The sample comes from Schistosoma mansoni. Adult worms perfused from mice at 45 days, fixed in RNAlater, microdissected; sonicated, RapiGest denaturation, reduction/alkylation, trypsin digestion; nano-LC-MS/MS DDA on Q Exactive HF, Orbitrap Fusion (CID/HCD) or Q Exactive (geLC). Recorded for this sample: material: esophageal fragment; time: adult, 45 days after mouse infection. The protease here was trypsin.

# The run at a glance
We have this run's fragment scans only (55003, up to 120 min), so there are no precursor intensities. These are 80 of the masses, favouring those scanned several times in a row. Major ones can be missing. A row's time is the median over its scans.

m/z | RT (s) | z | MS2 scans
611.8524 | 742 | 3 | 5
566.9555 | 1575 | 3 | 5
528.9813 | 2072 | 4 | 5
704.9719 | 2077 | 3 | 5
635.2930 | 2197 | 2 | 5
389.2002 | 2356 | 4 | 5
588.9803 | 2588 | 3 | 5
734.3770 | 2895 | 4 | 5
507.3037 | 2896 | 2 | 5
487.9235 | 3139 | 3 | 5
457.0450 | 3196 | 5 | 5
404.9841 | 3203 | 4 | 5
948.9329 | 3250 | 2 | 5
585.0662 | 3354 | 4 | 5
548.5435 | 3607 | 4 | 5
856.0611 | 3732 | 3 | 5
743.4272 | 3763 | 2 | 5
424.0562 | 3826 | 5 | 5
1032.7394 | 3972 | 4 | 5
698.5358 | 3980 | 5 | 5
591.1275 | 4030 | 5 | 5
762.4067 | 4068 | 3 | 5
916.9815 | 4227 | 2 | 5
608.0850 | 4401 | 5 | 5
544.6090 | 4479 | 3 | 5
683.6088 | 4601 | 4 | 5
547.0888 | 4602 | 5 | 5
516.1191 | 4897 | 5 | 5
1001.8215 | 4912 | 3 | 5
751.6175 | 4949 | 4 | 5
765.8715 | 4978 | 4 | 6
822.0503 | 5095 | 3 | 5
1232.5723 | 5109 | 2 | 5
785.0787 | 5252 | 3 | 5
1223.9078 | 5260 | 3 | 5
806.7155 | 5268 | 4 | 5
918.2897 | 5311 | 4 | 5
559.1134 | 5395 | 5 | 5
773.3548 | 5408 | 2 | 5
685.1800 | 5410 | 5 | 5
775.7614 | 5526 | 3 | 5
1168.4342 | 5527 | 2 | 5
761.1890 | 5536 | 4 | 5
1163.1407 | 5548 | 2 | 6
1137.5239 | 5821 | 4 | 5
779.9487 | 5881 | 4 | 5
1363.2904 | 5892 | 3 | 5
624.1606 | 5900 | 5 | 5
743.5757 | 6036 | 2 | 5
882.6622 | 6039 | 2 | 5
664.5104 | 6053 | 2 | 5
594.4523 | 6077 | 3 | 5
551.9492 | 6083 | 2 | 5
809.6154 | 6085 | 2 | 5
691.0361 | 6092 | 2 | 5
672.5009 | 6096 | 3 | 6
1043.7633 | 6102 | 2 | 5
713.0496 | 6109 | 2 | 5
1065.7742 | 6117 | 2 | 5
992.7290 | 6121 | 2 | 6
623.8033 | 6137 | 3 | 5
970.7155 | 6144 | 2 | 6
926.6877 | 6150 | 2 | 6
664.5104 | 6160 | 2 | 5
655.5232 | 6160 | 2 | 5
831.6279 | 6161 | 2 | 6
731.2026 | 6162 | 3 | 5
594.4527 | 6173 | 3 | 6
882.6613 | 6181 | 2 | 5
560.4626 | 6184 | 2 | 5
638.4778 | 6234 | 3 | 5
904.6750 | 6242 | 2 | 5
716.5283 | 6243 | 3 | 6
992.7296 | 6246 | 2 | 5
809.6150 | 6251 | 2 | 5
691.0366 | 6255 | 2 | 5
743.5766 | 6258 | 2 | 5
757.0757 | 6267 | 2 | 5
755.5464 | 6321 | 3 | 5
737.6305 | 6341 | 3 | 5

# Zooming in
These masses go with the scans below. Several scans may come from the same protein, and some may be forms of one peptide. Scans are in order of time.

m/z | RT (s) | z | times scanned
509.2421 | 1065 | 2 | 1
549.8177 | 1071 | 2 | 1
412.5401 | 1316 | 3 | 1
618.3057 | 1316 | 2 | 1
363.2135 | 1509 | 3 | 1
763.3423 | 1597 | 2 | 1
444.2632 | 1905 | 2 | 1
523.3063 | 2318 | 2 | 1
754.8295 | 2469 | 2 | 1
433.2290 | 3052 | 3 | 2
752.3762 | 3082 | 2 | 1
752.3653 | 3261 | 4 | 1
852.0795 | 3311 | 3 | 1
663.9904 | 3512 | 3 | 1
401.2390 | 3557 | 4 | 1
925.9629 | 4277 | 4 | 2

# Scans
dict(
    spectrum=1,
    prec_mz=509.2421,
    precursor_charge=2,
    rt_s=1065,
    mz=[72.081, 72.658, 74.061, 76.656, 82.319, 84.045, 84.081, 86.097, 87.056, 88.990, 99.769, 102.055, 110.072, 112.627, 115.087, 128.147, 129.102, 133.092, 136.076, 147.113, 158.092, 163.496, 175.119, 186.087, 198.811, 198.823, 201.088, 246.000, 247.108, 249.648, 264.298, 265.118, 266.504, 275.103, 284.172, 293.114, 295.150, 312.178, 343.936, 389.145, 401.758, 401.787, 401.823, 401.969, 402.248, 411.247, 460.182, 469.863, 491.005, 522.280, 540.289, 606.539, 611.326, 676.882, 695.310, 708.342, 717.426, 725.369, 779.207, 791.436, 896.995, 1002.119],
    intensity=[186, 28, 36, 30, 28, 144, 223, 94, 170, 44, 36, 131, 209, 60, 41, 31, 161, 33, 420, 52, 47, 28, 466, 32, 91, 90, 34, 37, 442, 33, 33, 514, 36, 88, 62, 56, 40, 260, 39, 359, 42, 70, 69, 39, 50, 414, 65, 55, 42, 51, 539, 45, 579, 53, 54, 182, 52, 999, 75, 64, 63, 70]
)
Suggested sequence: EYNAEVHR (99%)
Peak labels: {"V immonium": 72.081, "E-18 immonium": 84.045, "N immonium": 87.056, "a1": 102.055, "H immonium": 110.072, "Y immonium": 136.076, "y1-17": 158.092, "y1": 175.119, "internal NA": 186.087, "internal AE": 201.088, "a2": 265.118, "b2-18": 275.103, "b2": 293.114, "y2-17": 295.150, "y2": 312.178, "b3-18": 389.145, "y3": 411.247, "b4-18": 460.182, "y4-18": 522.280, "y4": 540.289, "y5": 611.326, "y6-17": 708.342, "y6": 725.369}

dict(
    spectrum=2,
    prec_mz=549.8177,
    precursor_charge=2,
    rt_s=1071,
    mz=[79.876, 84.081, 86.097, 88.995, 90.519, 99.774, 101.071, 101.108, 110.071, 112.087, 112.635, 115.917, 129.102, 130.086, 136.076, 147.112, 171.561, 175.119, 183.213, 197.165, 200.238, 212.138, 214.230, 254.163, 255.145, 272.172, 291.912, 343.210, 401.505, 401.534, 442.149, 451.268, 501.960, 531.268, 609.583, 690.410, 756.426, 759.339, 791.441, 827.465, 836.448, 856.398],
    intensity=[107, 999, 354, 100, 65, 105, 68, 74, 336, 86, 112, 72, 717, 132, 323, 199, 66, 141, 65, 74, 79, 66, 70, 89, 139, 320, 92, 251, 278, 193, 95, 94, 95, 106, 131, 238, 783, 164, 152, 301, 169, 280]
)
Suggested sequence: VSRPLHHPR (98%)
Peak labels: {"L/I immonium": 86.097, "H immonium": 110.071, "R-17 immonium": 112.087, "y1": 175.119, "y2-18": 254.163, "y2-17": 255.145, "y2": 272.172, "b3": 343.210, "b6": 690.410, "y6": 756.426, "b7": 827.465}

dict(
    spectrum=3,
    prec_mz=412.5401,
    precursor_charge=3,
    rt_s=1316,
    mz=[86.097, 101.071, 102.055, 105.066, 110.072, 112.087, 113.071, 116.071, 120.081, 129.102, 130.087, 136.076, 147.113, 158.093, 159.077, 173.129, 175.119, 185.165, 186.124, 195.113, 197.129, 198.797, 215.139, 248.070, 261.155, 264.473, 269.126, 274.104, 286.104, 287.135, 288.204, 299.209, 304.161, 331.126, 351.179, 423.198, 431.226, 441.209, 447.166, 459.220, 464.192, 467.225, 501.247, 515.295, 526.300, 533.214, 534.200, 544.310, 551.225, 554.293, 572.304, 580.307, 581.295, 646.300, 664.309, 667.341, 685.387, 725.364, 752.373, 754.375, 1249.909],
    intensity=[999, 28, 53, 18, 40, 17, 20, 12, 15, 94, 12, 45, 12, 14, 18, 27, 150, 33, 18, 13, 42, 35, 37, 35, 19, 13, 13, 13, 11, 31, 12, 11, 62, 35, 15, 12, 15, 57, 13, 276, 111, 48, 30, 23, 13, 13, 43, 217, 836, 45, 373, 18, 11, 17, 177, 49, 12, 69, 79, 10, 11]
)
Suggested sequence: KGSGEIISC[Carbamidomethyl]ER (99%)
Peak labels: {"L/I immonium": 86.097, "E immonium": 102.055, "R-17 immonium": 112.087, "y1-17": 158.093, "y1": 175.119, "b2": 186.124, "internal SC[Carbamidomethyl]": 248.070, "internal SGE": 274.104, "y2-17": 287.135, "y2": 304.161, "internal GSGE": 331.126, "a5": 431.226, "b5-18": 441.209, "y3-17": 447.166, "b5": 459.220, "y3": 464.192, "y4-18": 533.214, "y4-17": 534.200, "a6": 544.310, "y4": 551.225, "b6-18": 554.293, "b6": 572.304, "y5-18": 646.300, "y5": 664.309, "b7": 685.387}

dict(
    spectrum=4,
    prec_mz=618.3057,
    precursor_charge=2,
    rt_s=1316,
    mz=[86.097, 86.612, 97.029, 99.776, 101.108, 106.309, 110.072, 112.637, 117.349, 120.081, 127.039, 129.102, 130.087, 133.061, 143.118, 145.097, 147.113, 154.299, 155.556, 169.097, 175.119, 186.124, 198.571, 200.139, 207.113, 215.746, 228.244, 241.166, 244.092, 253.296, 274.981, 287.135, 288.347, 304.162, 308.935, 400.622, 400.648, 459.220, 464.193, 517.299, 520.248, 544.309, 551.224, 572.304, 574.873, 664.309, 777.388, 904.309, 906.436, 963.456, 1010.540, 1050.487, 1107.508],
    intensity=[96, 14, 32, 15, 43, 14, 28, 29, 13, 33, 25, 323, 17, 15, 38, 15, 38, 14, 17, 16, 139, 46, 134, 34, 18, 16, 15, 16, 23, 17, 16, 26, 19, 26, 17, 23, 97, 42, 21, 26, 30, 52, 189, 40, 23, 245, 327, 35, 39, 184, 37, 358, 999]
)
Same neutral mass as scan 3, at another charge and at about the same time. Shared peaks include scan 3's b2, b5, b6, y1, y2, y3, y4 and y5.
Suggested sequence: KGSGEIISC[Carbamidomethyl]ER (99%)
Peak labels: {"L/I immonium": 86.097, "a1": 101.108, "b2-17": 169.097, "y1": 175.119, "b2": 186.124, "y2-17": 287.135, "y2": 304.162, "b5": 459.220, "y3": 464.193, "a6": 544.309, "y4": 551.224, "b6": 572.304, "y5": 664.309, "y6": 777.388, "y7": 906.436, "y8": 963.456, "y9": 1050.487, "y10": 1107.508}

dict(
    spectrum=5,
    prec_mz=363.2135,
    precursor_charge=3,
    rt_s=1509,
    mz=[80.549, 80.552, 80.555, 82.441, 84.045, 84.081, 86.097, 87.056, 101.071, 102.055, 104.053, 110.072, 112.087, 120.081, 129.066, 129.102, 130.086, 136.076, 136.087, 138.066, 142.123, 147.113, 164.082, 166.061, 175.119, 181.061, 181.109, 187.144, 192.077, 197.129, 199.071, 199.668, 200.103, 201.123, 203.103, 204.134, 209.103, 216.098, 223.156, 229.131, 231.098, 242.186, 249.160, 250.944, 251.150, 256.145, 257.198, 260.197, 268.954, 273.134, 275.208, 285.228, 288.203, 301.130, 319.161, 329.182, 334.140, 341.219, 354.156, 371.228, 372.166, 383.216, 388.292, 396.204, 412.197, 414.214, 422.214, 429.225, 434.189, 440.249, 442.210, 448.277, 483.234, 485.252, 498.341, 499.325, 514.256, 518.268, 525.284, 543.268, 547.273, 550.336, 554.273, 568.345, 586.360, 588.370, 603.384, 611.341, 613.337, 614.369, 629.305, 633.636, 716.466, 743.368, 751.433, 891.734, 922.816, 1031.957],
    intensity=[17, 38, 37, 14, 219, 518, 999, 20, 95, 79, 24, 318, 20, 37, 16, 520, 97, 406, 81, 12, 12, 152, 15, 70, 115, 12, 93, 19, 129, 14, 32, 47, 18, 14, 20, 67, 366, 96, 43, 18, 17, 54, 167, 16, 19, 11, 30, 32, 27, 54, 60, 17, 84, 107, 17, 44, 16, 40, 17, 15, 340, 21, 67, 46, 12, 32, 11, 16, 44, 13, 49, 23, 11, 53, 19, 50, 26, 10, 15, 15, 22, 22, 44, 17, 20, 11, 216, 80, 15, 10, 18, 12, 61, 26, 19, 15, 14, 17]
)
Suggested sequence: AHYLSQLKK (99%)
Peak labels: {"Q-17 immonium": 84.045, "K-17 immonium": 84.081, "L/I immonium": 86.097, "Q immonium": 101.071, "H immonium": 110.072, "y1-18": 129.102, "y1-17": 130.086, "Y immonium": 136.076, "y1": 147.113, "a2": 181.109, "internal LS": 201.123, "b2": 209.103, "internal SQ": 216.098, "internal LK": 242.186, "y2-18": 257.198, "internal HY-28": 273.134, "y2": 275.208, "internal HY": 301.130, "internal LSQ": 329.182, "b3-18": 354.156, "b3": 372.166, "y3": 388.292, "internal HYL": 414.214, "b4": 485.252, "y4-18": 498.341, "y4-17": 499.325, "b5-18": 554.273, "y5-17": 586.360, "y5": 603.384, "y6": 716.466}

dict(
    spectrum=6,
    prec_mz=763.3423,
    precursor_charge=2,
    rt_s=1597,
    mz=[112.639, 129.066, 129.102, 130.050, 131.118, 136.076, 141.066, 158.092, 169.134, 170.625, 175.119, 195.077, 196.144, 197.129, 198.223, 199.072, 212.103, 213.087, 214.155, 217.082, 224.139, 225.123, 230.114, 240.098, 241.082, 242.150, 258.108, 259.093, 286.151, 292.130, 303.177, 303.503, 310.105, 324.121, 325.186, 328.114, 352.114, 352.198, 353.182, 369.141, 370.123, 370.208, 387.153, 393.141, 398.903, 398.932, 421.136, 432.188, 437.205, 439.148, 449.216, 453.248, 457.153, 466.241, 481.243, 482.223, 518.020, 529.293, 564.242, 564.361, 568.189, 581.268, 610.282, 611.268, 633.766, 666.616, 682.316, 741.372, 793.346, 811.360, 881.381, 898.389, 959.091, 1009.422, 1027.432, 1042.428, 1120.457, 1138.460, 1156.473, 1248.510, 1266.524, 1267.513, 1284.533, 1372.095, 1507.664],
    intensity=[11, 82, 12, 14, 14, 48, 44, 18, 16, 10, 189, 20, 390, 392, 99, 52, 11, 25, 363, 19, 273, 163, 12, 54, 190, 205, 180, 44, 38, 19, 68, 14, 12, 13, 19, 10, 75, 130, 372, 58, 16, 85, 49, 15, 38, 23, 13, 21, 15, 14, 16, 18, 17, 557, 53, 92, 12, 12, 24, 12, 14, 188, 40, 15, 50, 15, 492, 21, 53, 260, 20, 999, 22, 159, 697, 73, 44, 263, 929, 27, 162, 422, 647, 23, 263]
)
Suggested sequence: QLQEESETDYQR (99%)
Peak labels: {"Y immonium": 136.076, "y1-17": 158.092, "y1": 175.119, "internal ES-18": 199.072, "a2": 214.155, "internal ES": 217.082, "b2-18": 224.139, "b2-17": 225.123, "internal QE-28": 230.114, "internal QE-18": 240.098, "internal EE-18": 241.082, "b2": 242.150, "internal QE": 258.108, "internal EE": 259.093, "y2-17": 286.151, "internal YQ": 292.130, "y2": 303.177, "b3-18": 352.198, "b3-17": 353.182, "internal QEE-18": 369.141, "b3": 370.208, "internal QEE": 387.153, "y3-17": 449.216, "y3": 466.241, "b4-18": 481.243, "b4-17": 482.223, "y4-17": 564.242, "y4": 581.268, "b5-18": 610.282, "b5-17": 611.268, "y10-18^2": 633.766, "y5": 682.316, "y6-18": 793.346, "y6": 811.360, "y7": 898.389, "y8-18": 1009.422, "y8": 1027.432, "b9-18": 1042.428, "y9-18": 1138.460, "y9": 1156.473, "y10-18": 1266.524, "y10-17": 1267.513, "y10": 1284.533}

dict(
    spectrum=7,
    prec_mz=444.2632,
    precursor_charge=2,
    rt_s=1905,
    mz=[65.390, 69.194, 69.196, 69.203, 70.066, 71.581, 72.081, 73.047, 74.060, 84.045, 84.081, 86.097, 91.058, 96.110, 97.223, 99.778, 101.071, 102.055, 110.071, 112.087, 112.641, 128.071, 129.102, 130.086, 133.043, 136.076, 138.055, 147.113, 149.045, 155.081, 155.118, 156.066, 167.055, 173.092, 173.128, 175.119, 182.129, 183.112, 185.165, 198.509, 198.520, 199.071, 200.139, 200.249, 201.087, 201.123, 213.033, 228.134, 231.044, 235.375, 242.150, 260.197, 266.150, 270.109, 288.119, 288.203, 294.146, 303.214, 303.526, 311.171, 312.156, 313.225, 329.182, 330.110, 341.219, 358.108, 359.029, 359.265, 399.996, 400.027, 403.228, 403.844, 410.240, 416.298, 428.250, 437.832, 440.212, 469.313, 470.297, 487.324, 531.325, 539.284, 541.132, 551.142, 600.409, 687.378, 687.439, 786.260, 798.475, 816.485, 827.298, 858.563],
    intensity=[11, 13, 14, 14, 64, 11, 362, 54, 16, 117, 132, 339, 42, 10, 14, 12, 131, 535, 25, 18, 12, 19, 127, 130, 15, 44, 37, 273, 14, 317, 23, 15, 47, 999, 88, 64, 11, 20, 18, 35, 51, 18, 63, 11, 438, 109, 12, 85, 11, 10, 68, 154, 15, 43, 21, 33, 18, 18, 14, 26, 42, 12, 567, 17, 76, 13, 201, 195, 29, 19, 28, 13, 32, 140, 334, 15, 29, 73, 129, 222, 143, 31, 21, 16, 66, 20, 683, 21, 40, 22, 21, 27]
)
Suggested sequence: AESIQVIK (99%)
Peak labels: {"V immonium": 72.081, "E-18 immonium": 84.045, "K-17 immonium": 84.081, "L/I immonium": 86.097, "Q immonium": 101.071, "E immonium": 102.055, "y1-18": 129.102, "y1-17": 130.086, "y1": 147.113, "a2": 173.092, "internal SI-28": 173.128, "internal SI-18": 183.112, "internal QV-28": 200.139, "b2": 201.087, "internal SI": 201.123, "internal QV": 228.134, "internal IQ": 242.150, "y2": 260.197, "b3-18": 270.109, "b3": 288.119, "internal SIQ-18": 311.171, "internal SIQ": 329.182, "internal IQV": 341.219, "y3": 359.265, "internal SIQV": 428.250, "y4-18": 469.313, "y4-17": 470.297, "y4": 487.324, "y5": 600.409, "y6": 687.439, "y7-18": 798.475, "y7": 816.485}

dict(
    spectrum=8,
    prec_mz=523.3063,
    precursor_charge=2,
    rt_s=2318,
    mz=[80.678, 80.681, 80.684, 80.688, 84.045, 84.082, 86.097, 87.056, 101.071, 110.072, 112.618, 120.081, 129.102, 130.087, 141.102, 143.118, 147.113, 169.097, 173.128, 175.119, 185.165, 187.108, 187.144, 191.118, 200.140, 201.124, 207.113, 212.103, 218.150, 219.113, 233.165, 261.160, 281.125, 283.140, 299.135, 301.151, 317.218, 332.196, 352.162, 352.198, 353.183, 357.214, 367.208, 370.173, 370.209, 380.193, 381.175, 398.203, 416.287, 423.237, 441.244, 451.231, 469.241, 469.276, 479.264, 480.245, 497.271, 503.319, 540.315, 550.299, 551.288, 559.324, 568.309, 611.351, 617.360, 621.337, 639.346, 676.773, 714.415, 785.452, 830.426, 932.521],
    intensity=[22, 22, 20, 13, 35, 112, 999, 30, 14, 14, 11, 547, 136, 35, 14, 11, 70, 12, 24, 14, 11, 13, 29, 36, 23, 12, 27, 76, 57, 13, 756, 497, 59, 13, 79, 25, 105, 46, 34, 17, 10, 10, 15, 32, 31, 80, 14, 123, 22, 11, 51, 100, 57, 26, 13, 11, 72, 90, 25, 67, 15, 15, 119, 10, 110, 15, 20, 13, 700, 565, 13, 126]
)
Suggested sequence: IFAPNSVVAK (99%)
Peak labels: {"K-17 immonium": 84.082, "L/I immonium": 86.097, "N immonium": 87.056, "F immonium": 120.081, "y1-18": 129.102, "y1-17": 130.087, "internal AP-28": 141.102, "y1": 147.113, "internal AP": 169.097, "internal SV": 187.108, "internal FA-28": 191.118, "y2-18": 200.140, "y2-17": 201.124, "internal PN": 212.103, "y2": 218.150, "internal FA": 219.113, "a2": 233.165, "b2": 261.160, "internal PNS-18": 281.125, "internal APN": 283.140, "internal PNS": 299.135, "internal NSV": 301.151, "y3": 317.218, "b3": 332.196, "internal SVVA": 357.214, "internal APNS": 370.173, "internal PNSV": 398.203, "y4": 416.287, "internal PNSVV": 497.271, "y5": 503.319, "internal PNSVVA": 568.309, "y6": 617.360, "y7": 714.415, "y8": 785.452, "y9": 932.521}

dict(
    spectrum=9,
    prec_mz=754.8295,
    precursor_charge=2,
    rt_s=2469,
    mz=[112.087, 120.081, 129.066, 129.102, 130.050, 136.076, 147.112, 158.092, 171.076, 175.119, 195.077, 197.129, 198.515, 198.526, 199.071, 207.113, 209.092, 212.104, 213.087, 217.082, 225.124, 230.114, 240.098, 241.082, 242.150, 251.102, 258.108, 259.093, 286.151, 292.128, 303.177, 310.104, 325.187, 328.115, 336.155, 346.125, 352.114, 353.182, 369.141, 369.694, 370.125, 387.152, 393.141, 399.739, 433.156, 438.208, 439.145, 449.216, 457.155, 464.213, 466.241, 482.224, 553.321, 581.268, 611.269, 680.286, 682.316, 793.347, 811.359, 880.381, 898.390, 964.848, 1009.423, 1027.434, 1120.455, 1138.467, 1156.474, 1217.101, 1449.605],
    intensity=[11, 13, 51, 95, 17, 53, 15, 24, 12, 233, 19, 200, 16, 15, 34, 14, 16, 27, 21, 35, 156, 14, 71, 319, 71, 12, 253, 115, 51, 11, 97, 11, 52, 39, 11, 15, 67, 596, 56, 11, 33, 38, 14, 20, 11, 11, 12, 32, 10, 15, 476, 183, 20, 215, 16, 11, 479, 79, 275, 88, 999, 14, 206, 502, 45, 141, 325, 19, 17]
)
Relative to scan 6, this peptide measures about 17.03 Da lighter. Shared peaks include that scan's y2, y3, y4, y5, y6, y7, y8 and y9. Shifted by that mass: scan 6's b2 to 225.124, b3 to 353.182.
Suggested sequence: [Gln->pyro-Glu]-QLQEESETDYQR (99%)
Peak labels: {"R-17 immonium": 112.087, "Y immonium": 136.076, "y1-17": 158.092, "y1": 175.119, "a2": 197.129, "internal ES-18": 199.071, "b2-18": 207.113, "internal ES": 217.082, "b2": 225.124, "internal QE-28": 230.114, "internal QE-18": 240.098, "internal EE-18": 241.082, "internal LQ": 242.150, "internal QE": 258.108, "internal EE": 259.093, "y2-17": 286.151, "internal YQ": 292.128, "y2": 303.177, "a3": 325.187, "internal EES-18": 328.115, "b3-17": 336.155, "internal EES": 346.125, "b3": 353.182, "internal QEE-18": 369.141, "internal QEE": 387.152, "internal SETD": 433.156, "y3-17": 449.216, "b4-18": 464.213, "y3": 466.241, "b4": 482.224, "y4": 581.268, "b5": 611.269, "b6-18": 680.286, "y5": 682.316, "y6-18": 793.347, "y6": 811.359, "y7-18": 880.381, "y7": 898.390, "y8-18": 1009.423, "y8": 1027.434, "y9-18": 1138.467, "y9": 1156.474}

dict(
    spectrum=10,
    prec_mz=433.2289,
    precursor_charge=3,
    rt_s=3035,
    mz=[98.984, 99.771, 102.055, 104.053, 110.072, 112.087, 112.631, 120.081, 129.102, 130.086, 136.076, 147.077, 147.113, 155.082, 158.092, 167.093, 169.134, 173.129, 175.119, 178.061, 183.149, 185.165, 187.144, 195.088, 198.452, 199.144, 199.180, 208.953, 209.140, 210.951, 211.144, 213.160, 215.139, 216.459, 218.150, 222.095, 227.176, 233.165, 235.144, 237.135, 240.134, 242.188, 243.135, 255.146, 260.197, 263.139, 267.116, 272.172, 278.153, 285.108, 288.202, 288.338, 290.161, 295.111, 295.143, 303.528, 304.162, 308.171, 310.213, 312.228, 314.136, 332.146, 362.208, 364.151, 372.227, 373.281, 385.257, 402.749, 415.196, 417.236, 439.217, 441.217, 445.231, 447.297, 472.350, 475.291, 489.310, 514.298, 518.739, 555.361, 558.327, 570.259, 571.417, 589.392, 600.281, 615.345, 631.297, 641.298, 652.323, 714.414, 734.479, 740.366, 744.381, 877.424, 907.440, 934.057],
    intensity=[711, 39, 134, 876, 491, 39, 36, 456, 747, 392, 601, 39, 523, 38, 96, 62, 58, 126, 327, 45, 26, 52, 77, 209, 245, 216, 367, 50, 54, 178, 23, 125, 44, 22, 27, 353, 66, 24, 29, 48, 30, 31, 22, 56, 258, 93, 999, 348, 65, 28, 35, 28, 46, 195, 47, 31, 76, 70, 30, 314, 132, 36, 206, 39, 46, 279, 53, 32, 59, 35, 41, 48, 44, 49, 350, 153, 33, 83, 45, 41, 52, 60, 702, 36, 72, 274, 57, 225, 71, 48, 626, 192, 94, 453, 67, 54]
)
Suggested sequence: ILGHHVAEYMK (99%)
Peak labels: {"E immonium": 102.055, "M immonium": 104.053, "H immonium": 110.072, "y1-18": 129.102, "y1-17": 130.086, "Y immonium": 136.076, "y1": 147.113, "a2": 199.180, "b2": 227.176, "y2": 278.153, "internal LGH": 308.171, "internal GHH": 332.146, "internal AEY": 364.151, "y7^2": 439.217, "y3": 441.217, "internal LGHH": 445.231, "y4": 570.259, "y5": 641.298, "y6": 740.366, "y7": 877.424}
Apparently also in the isolation window: MYVVLLK/2 at m/z 433.26, with y2 260.197, b2 295.111, y3 373.281, y4 472.350, y5 571.417, y6 734.479

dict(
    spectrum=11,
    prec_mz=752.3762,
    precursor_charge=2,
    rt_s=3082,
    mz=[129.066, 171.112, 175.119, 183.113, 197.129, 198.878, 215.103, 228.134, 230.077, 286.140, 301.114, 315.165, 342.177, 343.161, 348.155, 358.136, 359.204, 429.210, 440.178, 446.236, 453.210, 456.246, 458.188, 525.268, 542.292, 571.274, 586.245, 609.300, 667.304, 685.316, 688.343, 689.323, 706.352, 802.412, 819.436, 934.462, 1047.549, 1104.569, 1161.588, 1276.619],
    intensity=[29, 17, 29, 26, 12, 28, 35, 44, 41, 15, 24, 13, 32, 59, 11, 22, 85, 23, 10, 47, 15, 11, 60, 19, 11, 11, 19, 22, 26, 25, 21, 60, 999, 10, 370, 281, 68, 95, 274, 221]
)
Suggested sequence: GAVDGGLDIPYSPSR (99%)
Peak labels: {"b2": 129.066, "internal AV": 171.112, "y1": 175.119, "internal VD": 215.103, "b3": 228.134, "internal DGG": 230.077, "internal AVD": 286.140, "a4": 315.165, "y3-17": 342.177, "b4": 343.161, "internal PYS": 348.155, "y3": 359.204, "y4-17": 429.210, "y4": 446.236, "y5": 609.300, "b8-18": 667.304, "b8": 685.316, "y13^2": 688.343, "y6-17": 689.323, "y6": 706.352, "y7-17": 802.412, "y7": 819.436, "y8": 934.462, "y9": 1047.549, "y10": 1104.569, "y11": 1161.588, "y12": 1276.619}

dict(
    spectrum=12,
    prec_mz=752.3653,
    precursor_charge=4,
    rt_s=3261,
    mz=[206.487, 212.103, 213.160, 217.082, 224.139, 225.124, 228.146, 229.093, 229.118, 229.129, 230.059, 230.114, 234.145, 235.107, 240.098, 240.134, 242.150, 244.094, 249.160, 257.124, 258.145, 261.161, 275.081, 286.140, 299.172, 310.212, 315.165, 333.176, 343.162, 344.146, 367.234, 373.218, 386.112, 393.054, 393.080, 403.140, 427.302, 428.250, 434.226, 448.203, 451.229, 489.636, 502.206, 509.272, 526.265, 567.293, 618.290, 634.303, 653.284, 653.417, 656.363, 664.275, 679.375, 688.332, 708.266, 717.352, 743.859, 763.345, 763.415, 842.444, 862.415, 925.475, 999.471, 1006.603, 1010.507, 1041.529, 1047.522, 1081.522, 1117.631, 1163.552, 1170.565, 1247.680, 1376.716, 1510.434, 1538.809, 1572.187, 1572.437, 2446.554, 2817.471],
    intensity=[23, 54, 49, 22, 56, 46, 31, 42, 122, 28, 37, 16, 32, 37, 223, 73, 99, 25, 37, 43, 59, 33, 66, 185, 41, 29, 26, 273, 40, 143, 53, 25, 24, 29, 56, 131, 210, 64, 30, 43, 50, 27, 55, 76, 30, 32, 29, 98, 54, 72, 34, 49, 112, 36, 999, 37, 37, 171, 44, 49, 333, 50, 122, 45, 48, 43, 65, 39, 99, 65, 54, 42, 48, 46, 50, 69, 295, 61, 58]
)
Suggested sequence: QLGLDGLYAGAEKVDGQEYHVESVDGEK (90%)
Peak labels: {"b2-18": 224.139, "b2-17": 225.124, "b2": 242.150, "y2-18": 258.145, "internal GLD": 286.140, "b3": 299.172, "y3-18": 315.165, "y3": 333.176, "internal GLDG": 343.162, "internal AEKV": 428.250, "y4": 448.203, "b5-18": 509.272, "y6": 634.303, "b7-18": 679.375, "y7": 763.345, "b8-18": 842.444, "y8": 862.415, "y9": 999.471, "b11-18": 1041.529}

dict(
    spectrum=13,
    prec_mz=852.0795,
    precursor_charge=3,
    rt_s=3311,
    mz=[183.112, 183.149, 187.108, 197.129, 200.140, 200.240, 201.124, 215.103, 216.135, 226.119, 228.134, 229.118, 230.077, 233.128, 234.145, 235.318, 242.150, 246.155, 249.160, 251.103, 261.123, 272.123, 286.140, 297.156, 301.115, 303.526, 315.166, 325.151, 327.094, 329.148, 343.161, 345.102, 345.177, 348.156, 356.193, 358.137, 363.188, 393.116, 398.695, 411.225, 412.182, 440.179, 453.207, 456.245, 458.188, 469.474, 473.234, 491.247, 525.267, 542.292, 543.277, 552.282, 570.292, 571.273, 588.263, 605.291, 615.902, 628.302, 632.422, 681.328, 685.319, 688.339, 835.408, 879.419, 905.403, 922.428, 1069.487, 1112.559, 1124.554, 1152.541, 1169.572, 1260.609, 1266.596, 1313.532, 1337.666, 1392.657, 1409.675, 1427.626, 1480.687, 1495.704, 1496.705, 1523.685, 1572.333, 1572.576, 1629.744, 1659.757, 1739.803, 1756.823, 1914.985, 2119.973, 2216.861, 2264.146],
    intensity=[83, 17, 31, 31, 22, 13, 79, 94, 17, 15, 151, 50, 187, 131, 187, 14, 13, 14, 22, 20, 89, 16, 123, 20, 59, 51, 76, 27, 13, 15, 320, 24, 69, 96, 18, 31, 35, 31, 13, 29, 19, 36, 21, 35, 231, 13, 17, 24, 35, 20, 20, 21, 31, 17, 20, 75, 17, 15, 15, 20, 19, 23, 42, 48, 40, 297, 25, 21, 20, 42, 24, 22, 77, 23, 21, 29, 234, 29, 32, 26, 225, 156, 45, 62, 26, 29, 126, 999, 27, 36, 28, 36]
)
Against scan 11, the neutral mass is about 1050.48 Da heavier. Shared peaks include scan 11's b3, b4 and b8. Moved by the same mass: that scan's y3 to 1409.675 (y12 here), y4 to 1496.705 (y13 here), y5 to 1659.757 (y14 here), y6 to 1756.823 (y15 here).
Suggested sequence: GAVDGGLDIPYSPSRFPGYNQESK (99%)
Peak labels: {"internal VD-28": 187.108, "a3": 200.140, "internal LD-28": 201.124, "internal VD": 215.103, "y2-18": 216.135, "b3": 228.134, "internal LD": 229.118, "internal DGG": 230.077, "internal PY-28": 233.128, "y2": 234.145, "internal YS": 251.103, "internal PY": 261.123, "internal VDG": 272.123, "internal AVD": 286.140, "a4": 315.166, "b4-18": 325.151, "internal VDGG": 329.148, "b4": 343.161, "y3-18": 345.177, "internal PYS": 348.156, "y3": 363.188, "y8-17^2": 453.207, "y4-18": 473.234, "y4": 491.247, "a7": 542.292, "b7-18": 552.282, "b7": 570.292, "y5-17": 588.263, "y5": 605.291, "b8": 685.319, "internal PYSPSR": 688.339, "y8-17": 905.403, "y8": 922.428, "y9": 1069.487, "b22-17^2": 1152.541, "y12-17": 1392.657, "y12": 1409.675, "y13": 1496.705, "y14": 1659.757, "y15-17": 1739.803, "y15": 1756.823}

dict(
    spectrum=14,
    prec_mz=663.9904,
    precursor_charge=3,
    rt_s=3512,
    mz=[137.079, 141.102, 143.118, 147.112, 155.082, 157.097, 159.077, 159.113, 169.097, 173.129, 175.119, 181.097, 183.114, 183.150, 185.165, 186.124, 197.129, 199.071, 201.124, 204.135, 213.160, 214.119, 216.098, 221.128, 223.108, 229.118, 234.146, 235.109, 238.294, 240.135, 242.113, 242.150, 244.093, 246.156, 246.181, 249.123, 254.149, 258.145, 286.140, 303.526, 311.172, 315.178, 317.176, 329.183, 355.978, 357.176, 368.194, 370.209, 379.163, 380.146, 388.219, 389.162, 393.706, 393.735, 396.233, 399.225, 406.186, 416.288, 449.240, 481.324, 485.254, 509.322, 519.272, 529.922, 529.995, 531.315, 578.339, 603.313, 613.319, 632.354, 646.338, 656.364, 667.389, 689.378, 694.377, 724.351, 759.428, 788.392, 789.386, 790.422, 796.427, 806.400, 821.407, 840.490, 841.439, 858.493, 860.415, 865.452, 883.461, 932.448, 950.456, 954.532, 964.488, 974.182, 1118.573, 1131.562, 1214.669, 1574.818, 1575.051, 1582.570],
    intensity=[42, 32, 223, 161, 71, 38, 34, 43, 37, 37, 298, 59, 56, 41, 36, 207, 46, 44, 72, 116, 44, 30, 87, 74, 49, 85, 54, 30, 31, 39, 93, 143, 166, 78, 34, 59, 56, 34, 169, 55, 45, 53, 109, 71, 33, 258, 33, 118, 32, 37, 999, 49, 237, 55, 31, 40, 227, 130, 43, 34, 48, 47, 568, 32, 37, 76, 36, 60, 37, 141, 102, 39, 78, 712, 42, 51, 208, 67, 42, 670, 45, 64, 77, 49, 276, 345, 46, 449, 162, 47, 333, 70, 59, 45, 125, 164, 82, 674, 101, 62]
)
Suggested sequence: VGLTNYSAAYC[Carbamidomethyl]TGLLC[Carbamidomethyl]AR (98%)
Peak labels: {"b2": 157.097, "y1": 175.119, "y2": 246.156, "internal LTN-18": 311.172, "internal LTN": 329.183, "internal TNY": 379.163, "y3-17": 389.162, "y3": 406.186, "y4": 519.272, "y5": 632.354, "y6": 689.378, "b8-18": 788.392, "b8-17": 789.386, "y7": 790.422, "b8": 806.400, "b9-17": 860.415, "y8-18": 932.448, "y8": 950.456}

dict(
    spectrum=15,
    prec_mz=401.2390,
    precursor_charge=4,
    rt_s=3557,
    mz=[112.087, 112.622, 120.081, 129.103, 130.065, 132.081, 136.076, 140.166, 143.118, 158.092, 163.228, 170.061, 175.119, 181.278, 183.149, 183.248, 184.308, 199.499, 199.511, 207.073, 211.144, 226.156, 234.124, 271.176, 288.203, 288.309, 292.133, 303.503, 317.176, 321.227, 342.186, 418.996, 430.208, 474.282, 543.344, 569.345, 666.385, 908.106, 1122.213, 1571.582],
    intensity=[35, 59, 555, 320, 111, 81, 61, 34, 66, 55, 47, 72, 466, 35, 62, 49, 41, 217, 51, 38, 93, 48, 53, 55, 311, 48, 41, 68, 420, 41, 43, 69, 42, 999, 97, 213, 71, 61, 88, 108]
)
Suggested sequence: KPLMVKNFGIWLR (90%)
Peak labels: {"R-17 immonium": 112.087, "F immonium": 120.081, "y1-17": 158.092, "y1": 175.119, "internal PL-28": 183.149, "internal PL": 211.144, "b2": 226.156, "y2-17": 271.176, "y2": 288.203, "b3-18": 321.227, "internal PLM": 342.186, "y3": 474.282, "b5": 569.345}

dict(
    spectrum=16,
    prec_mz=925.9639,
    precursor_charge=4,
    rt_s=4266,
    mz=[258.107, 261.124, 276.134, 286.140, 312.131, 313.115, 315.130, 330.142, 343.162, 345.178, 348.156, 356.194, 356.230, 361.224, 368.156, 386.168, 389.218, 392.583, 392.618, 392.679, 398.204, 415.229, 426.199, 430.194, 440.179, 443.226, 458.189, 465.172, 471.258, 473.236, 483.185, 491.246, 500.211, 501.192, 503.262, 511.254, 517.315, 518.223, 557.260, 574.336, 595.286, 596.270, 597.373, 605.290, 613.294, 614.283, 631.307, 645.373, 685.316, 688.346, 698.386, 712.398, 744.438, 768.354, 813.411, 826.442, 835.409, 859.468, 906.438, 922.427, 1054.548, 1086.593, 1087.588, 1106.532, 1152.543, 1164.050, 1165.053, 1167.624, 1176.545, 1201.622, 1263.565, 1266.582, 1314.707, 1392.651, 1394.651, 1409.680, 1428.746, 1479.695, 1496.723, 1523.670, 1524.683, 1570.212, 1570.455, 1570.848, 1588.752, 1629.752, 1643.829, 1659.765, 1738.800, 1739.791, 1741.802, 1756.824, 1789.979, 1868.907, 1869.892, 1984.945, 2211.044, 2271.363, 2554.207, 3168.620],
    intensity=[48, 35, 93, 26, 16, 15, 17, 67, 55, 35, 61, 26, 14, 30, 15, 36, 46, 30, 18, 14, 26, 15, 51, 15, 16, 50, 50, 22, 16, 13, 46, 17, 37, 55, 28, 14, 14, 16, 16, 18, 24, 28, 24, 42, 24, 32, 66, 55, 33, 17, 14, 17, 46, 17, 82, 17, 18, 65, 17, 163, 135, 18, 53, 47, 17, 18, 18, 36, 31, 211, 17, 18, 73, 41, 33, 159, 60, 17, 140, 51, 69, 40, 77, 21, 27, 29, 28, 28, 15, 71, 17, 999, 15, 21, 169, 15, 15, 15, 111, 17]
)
Compared with scan 13, this peptide measures about 1146.61 Da heavier. The peaks in common include that scan's y4, y5, y8, y12, y13, y14 and y15.
Suggested sequence: TSSGANIFGALKGAVDGGLDIPYSPSRFPGYNQESK (99%)
Peak labels: {"b3-18": 258.107, "internal PY": 261.124, "internal FGA": 276.134, "internal AVD": 286.140, "b4-18": 315.130, "internal SGAN": 330.142, "internal GAVD": 343.162, "y3-18": 345.178, "internal PYS": 348.156, "internal GANI": 356.194, "internal KGAV": 356.230, "b5-18": 386.168, "internal IFGA": 389.218, "y4-18": 473.236, "y4": 491.246, "b6-18": 500.211, "b6-17": 501.192, "b6": 518.223, "y5": 605.290, "y10^2": 613.294, "b7-17": 614.283, "b7": 631.307, "internal PYSPSR": 688.346, "y6": 768.354, "b9": 835.409, "b10": 906.438, "y8": 922.427, "y20^2": 1106.532, "y21^2": 1164.050, "y12-17": 1392.651, "y12": 1409.680, "y13-17": 1479.695, "y13": 1496.723, "y14": 1659.765, "y15-18": 1738.800, "y15-17": 1739.791, "y15": 1756.824, "y16": 1869.892, "y17": 1984.945, "y24": 2554.207}

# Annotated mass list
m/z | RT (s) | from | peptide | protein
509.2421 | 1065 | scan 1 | EYNAEVHR | Large ribosomal subunit protein uL18 (A0A5K4FC15)
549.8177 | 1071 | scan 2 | VSRPLHHPR | 60S ribosomal protein L18a (A0A146MGA2)
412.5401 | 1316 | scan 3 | KGSGEIISC[Carbamidomethyl]ER | 60S ribosomal protein L18a (A0A146MGA2)
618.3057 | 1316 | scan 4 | KGSGEIISC[Carbamidomethyl]ER | 60S ribosomal protein L18a (A0A146MGA2)
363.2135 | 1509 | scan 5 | AHYLSQLKK | Large ribosomal subunit protein uL18 (A0A5K4FC15)
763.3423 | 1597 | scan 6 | QLQEESETDYQR | Large ribosomal subunit protein uL18 (A0A5K4FC15)
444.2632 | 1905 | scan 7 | AESIQVIK | 60S ribosomal protein L18a (A0A146MGA2)
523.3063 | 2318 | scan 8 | IFAPNSVVAK | 60S ribosomal protein L18a (A0A146MGA2)
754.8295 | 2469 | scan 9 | [Gln->pyro-Glu]-QLQEESETDYQR | Large ribosomal subunit protein uL18 (A0A5K4FC15)
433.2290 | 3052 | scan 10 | ILGHHVAEYMK | Large ribosomal subunit protein uL18 (A0A5K4FC15)
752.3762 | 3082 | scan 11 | GAVDGGLDIPYSPSR | Large ribosomal subunit protein uL18 (A0A5K4FC15)
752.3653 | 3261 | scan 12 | QLGLDGLYAGAEKVDGQEYHVESVDGEK | Large ribosomal subunit protein uL18 (A0A5K4FC15)
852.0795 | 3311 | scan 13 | GAVDGGLDIPYSPSRFPGYNQESK | Large ribosomal subunit protein uL18 (A0A5K4FC15)
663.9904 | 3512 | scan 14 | VGLTNYSAAYC[Carbamidomethyl]TGLLC[Carbamidomethyl]AR | Large ribosomal subunit protein uL18 (A0A5K4FC15)
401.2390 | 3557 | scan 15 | KPLMVKNFGIWLR | 60S ribosomal protein L18a (A0A146MGA2)
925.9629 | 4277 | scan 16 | TSSGANIFGALKGAVDGGLDIPYSPSRFPGYNQESK | Large ribosomal subunit protein uL18 (A0A5K4FC15)

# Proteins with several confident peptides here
- Scans 1, 5, 6, 9, 10, 11, 12, 13, 14 and 16: 9 peptides of Large ribosomal subunit protein uL18 (A0A5K4FC15). These scans cover residues 90-107, 112-139, 153-196, 199-221 and 285-293 of its 299 residues.
- Scans 2, 3, 4, 7, 8 and 15: 5 peptides of 60S ribosomal protein L18a (c7587_g1_i1, A0A146MGA2). These scans cover residues 32-41, 56-66, 71-83, 121-128 and 158-166 of its 179 residues.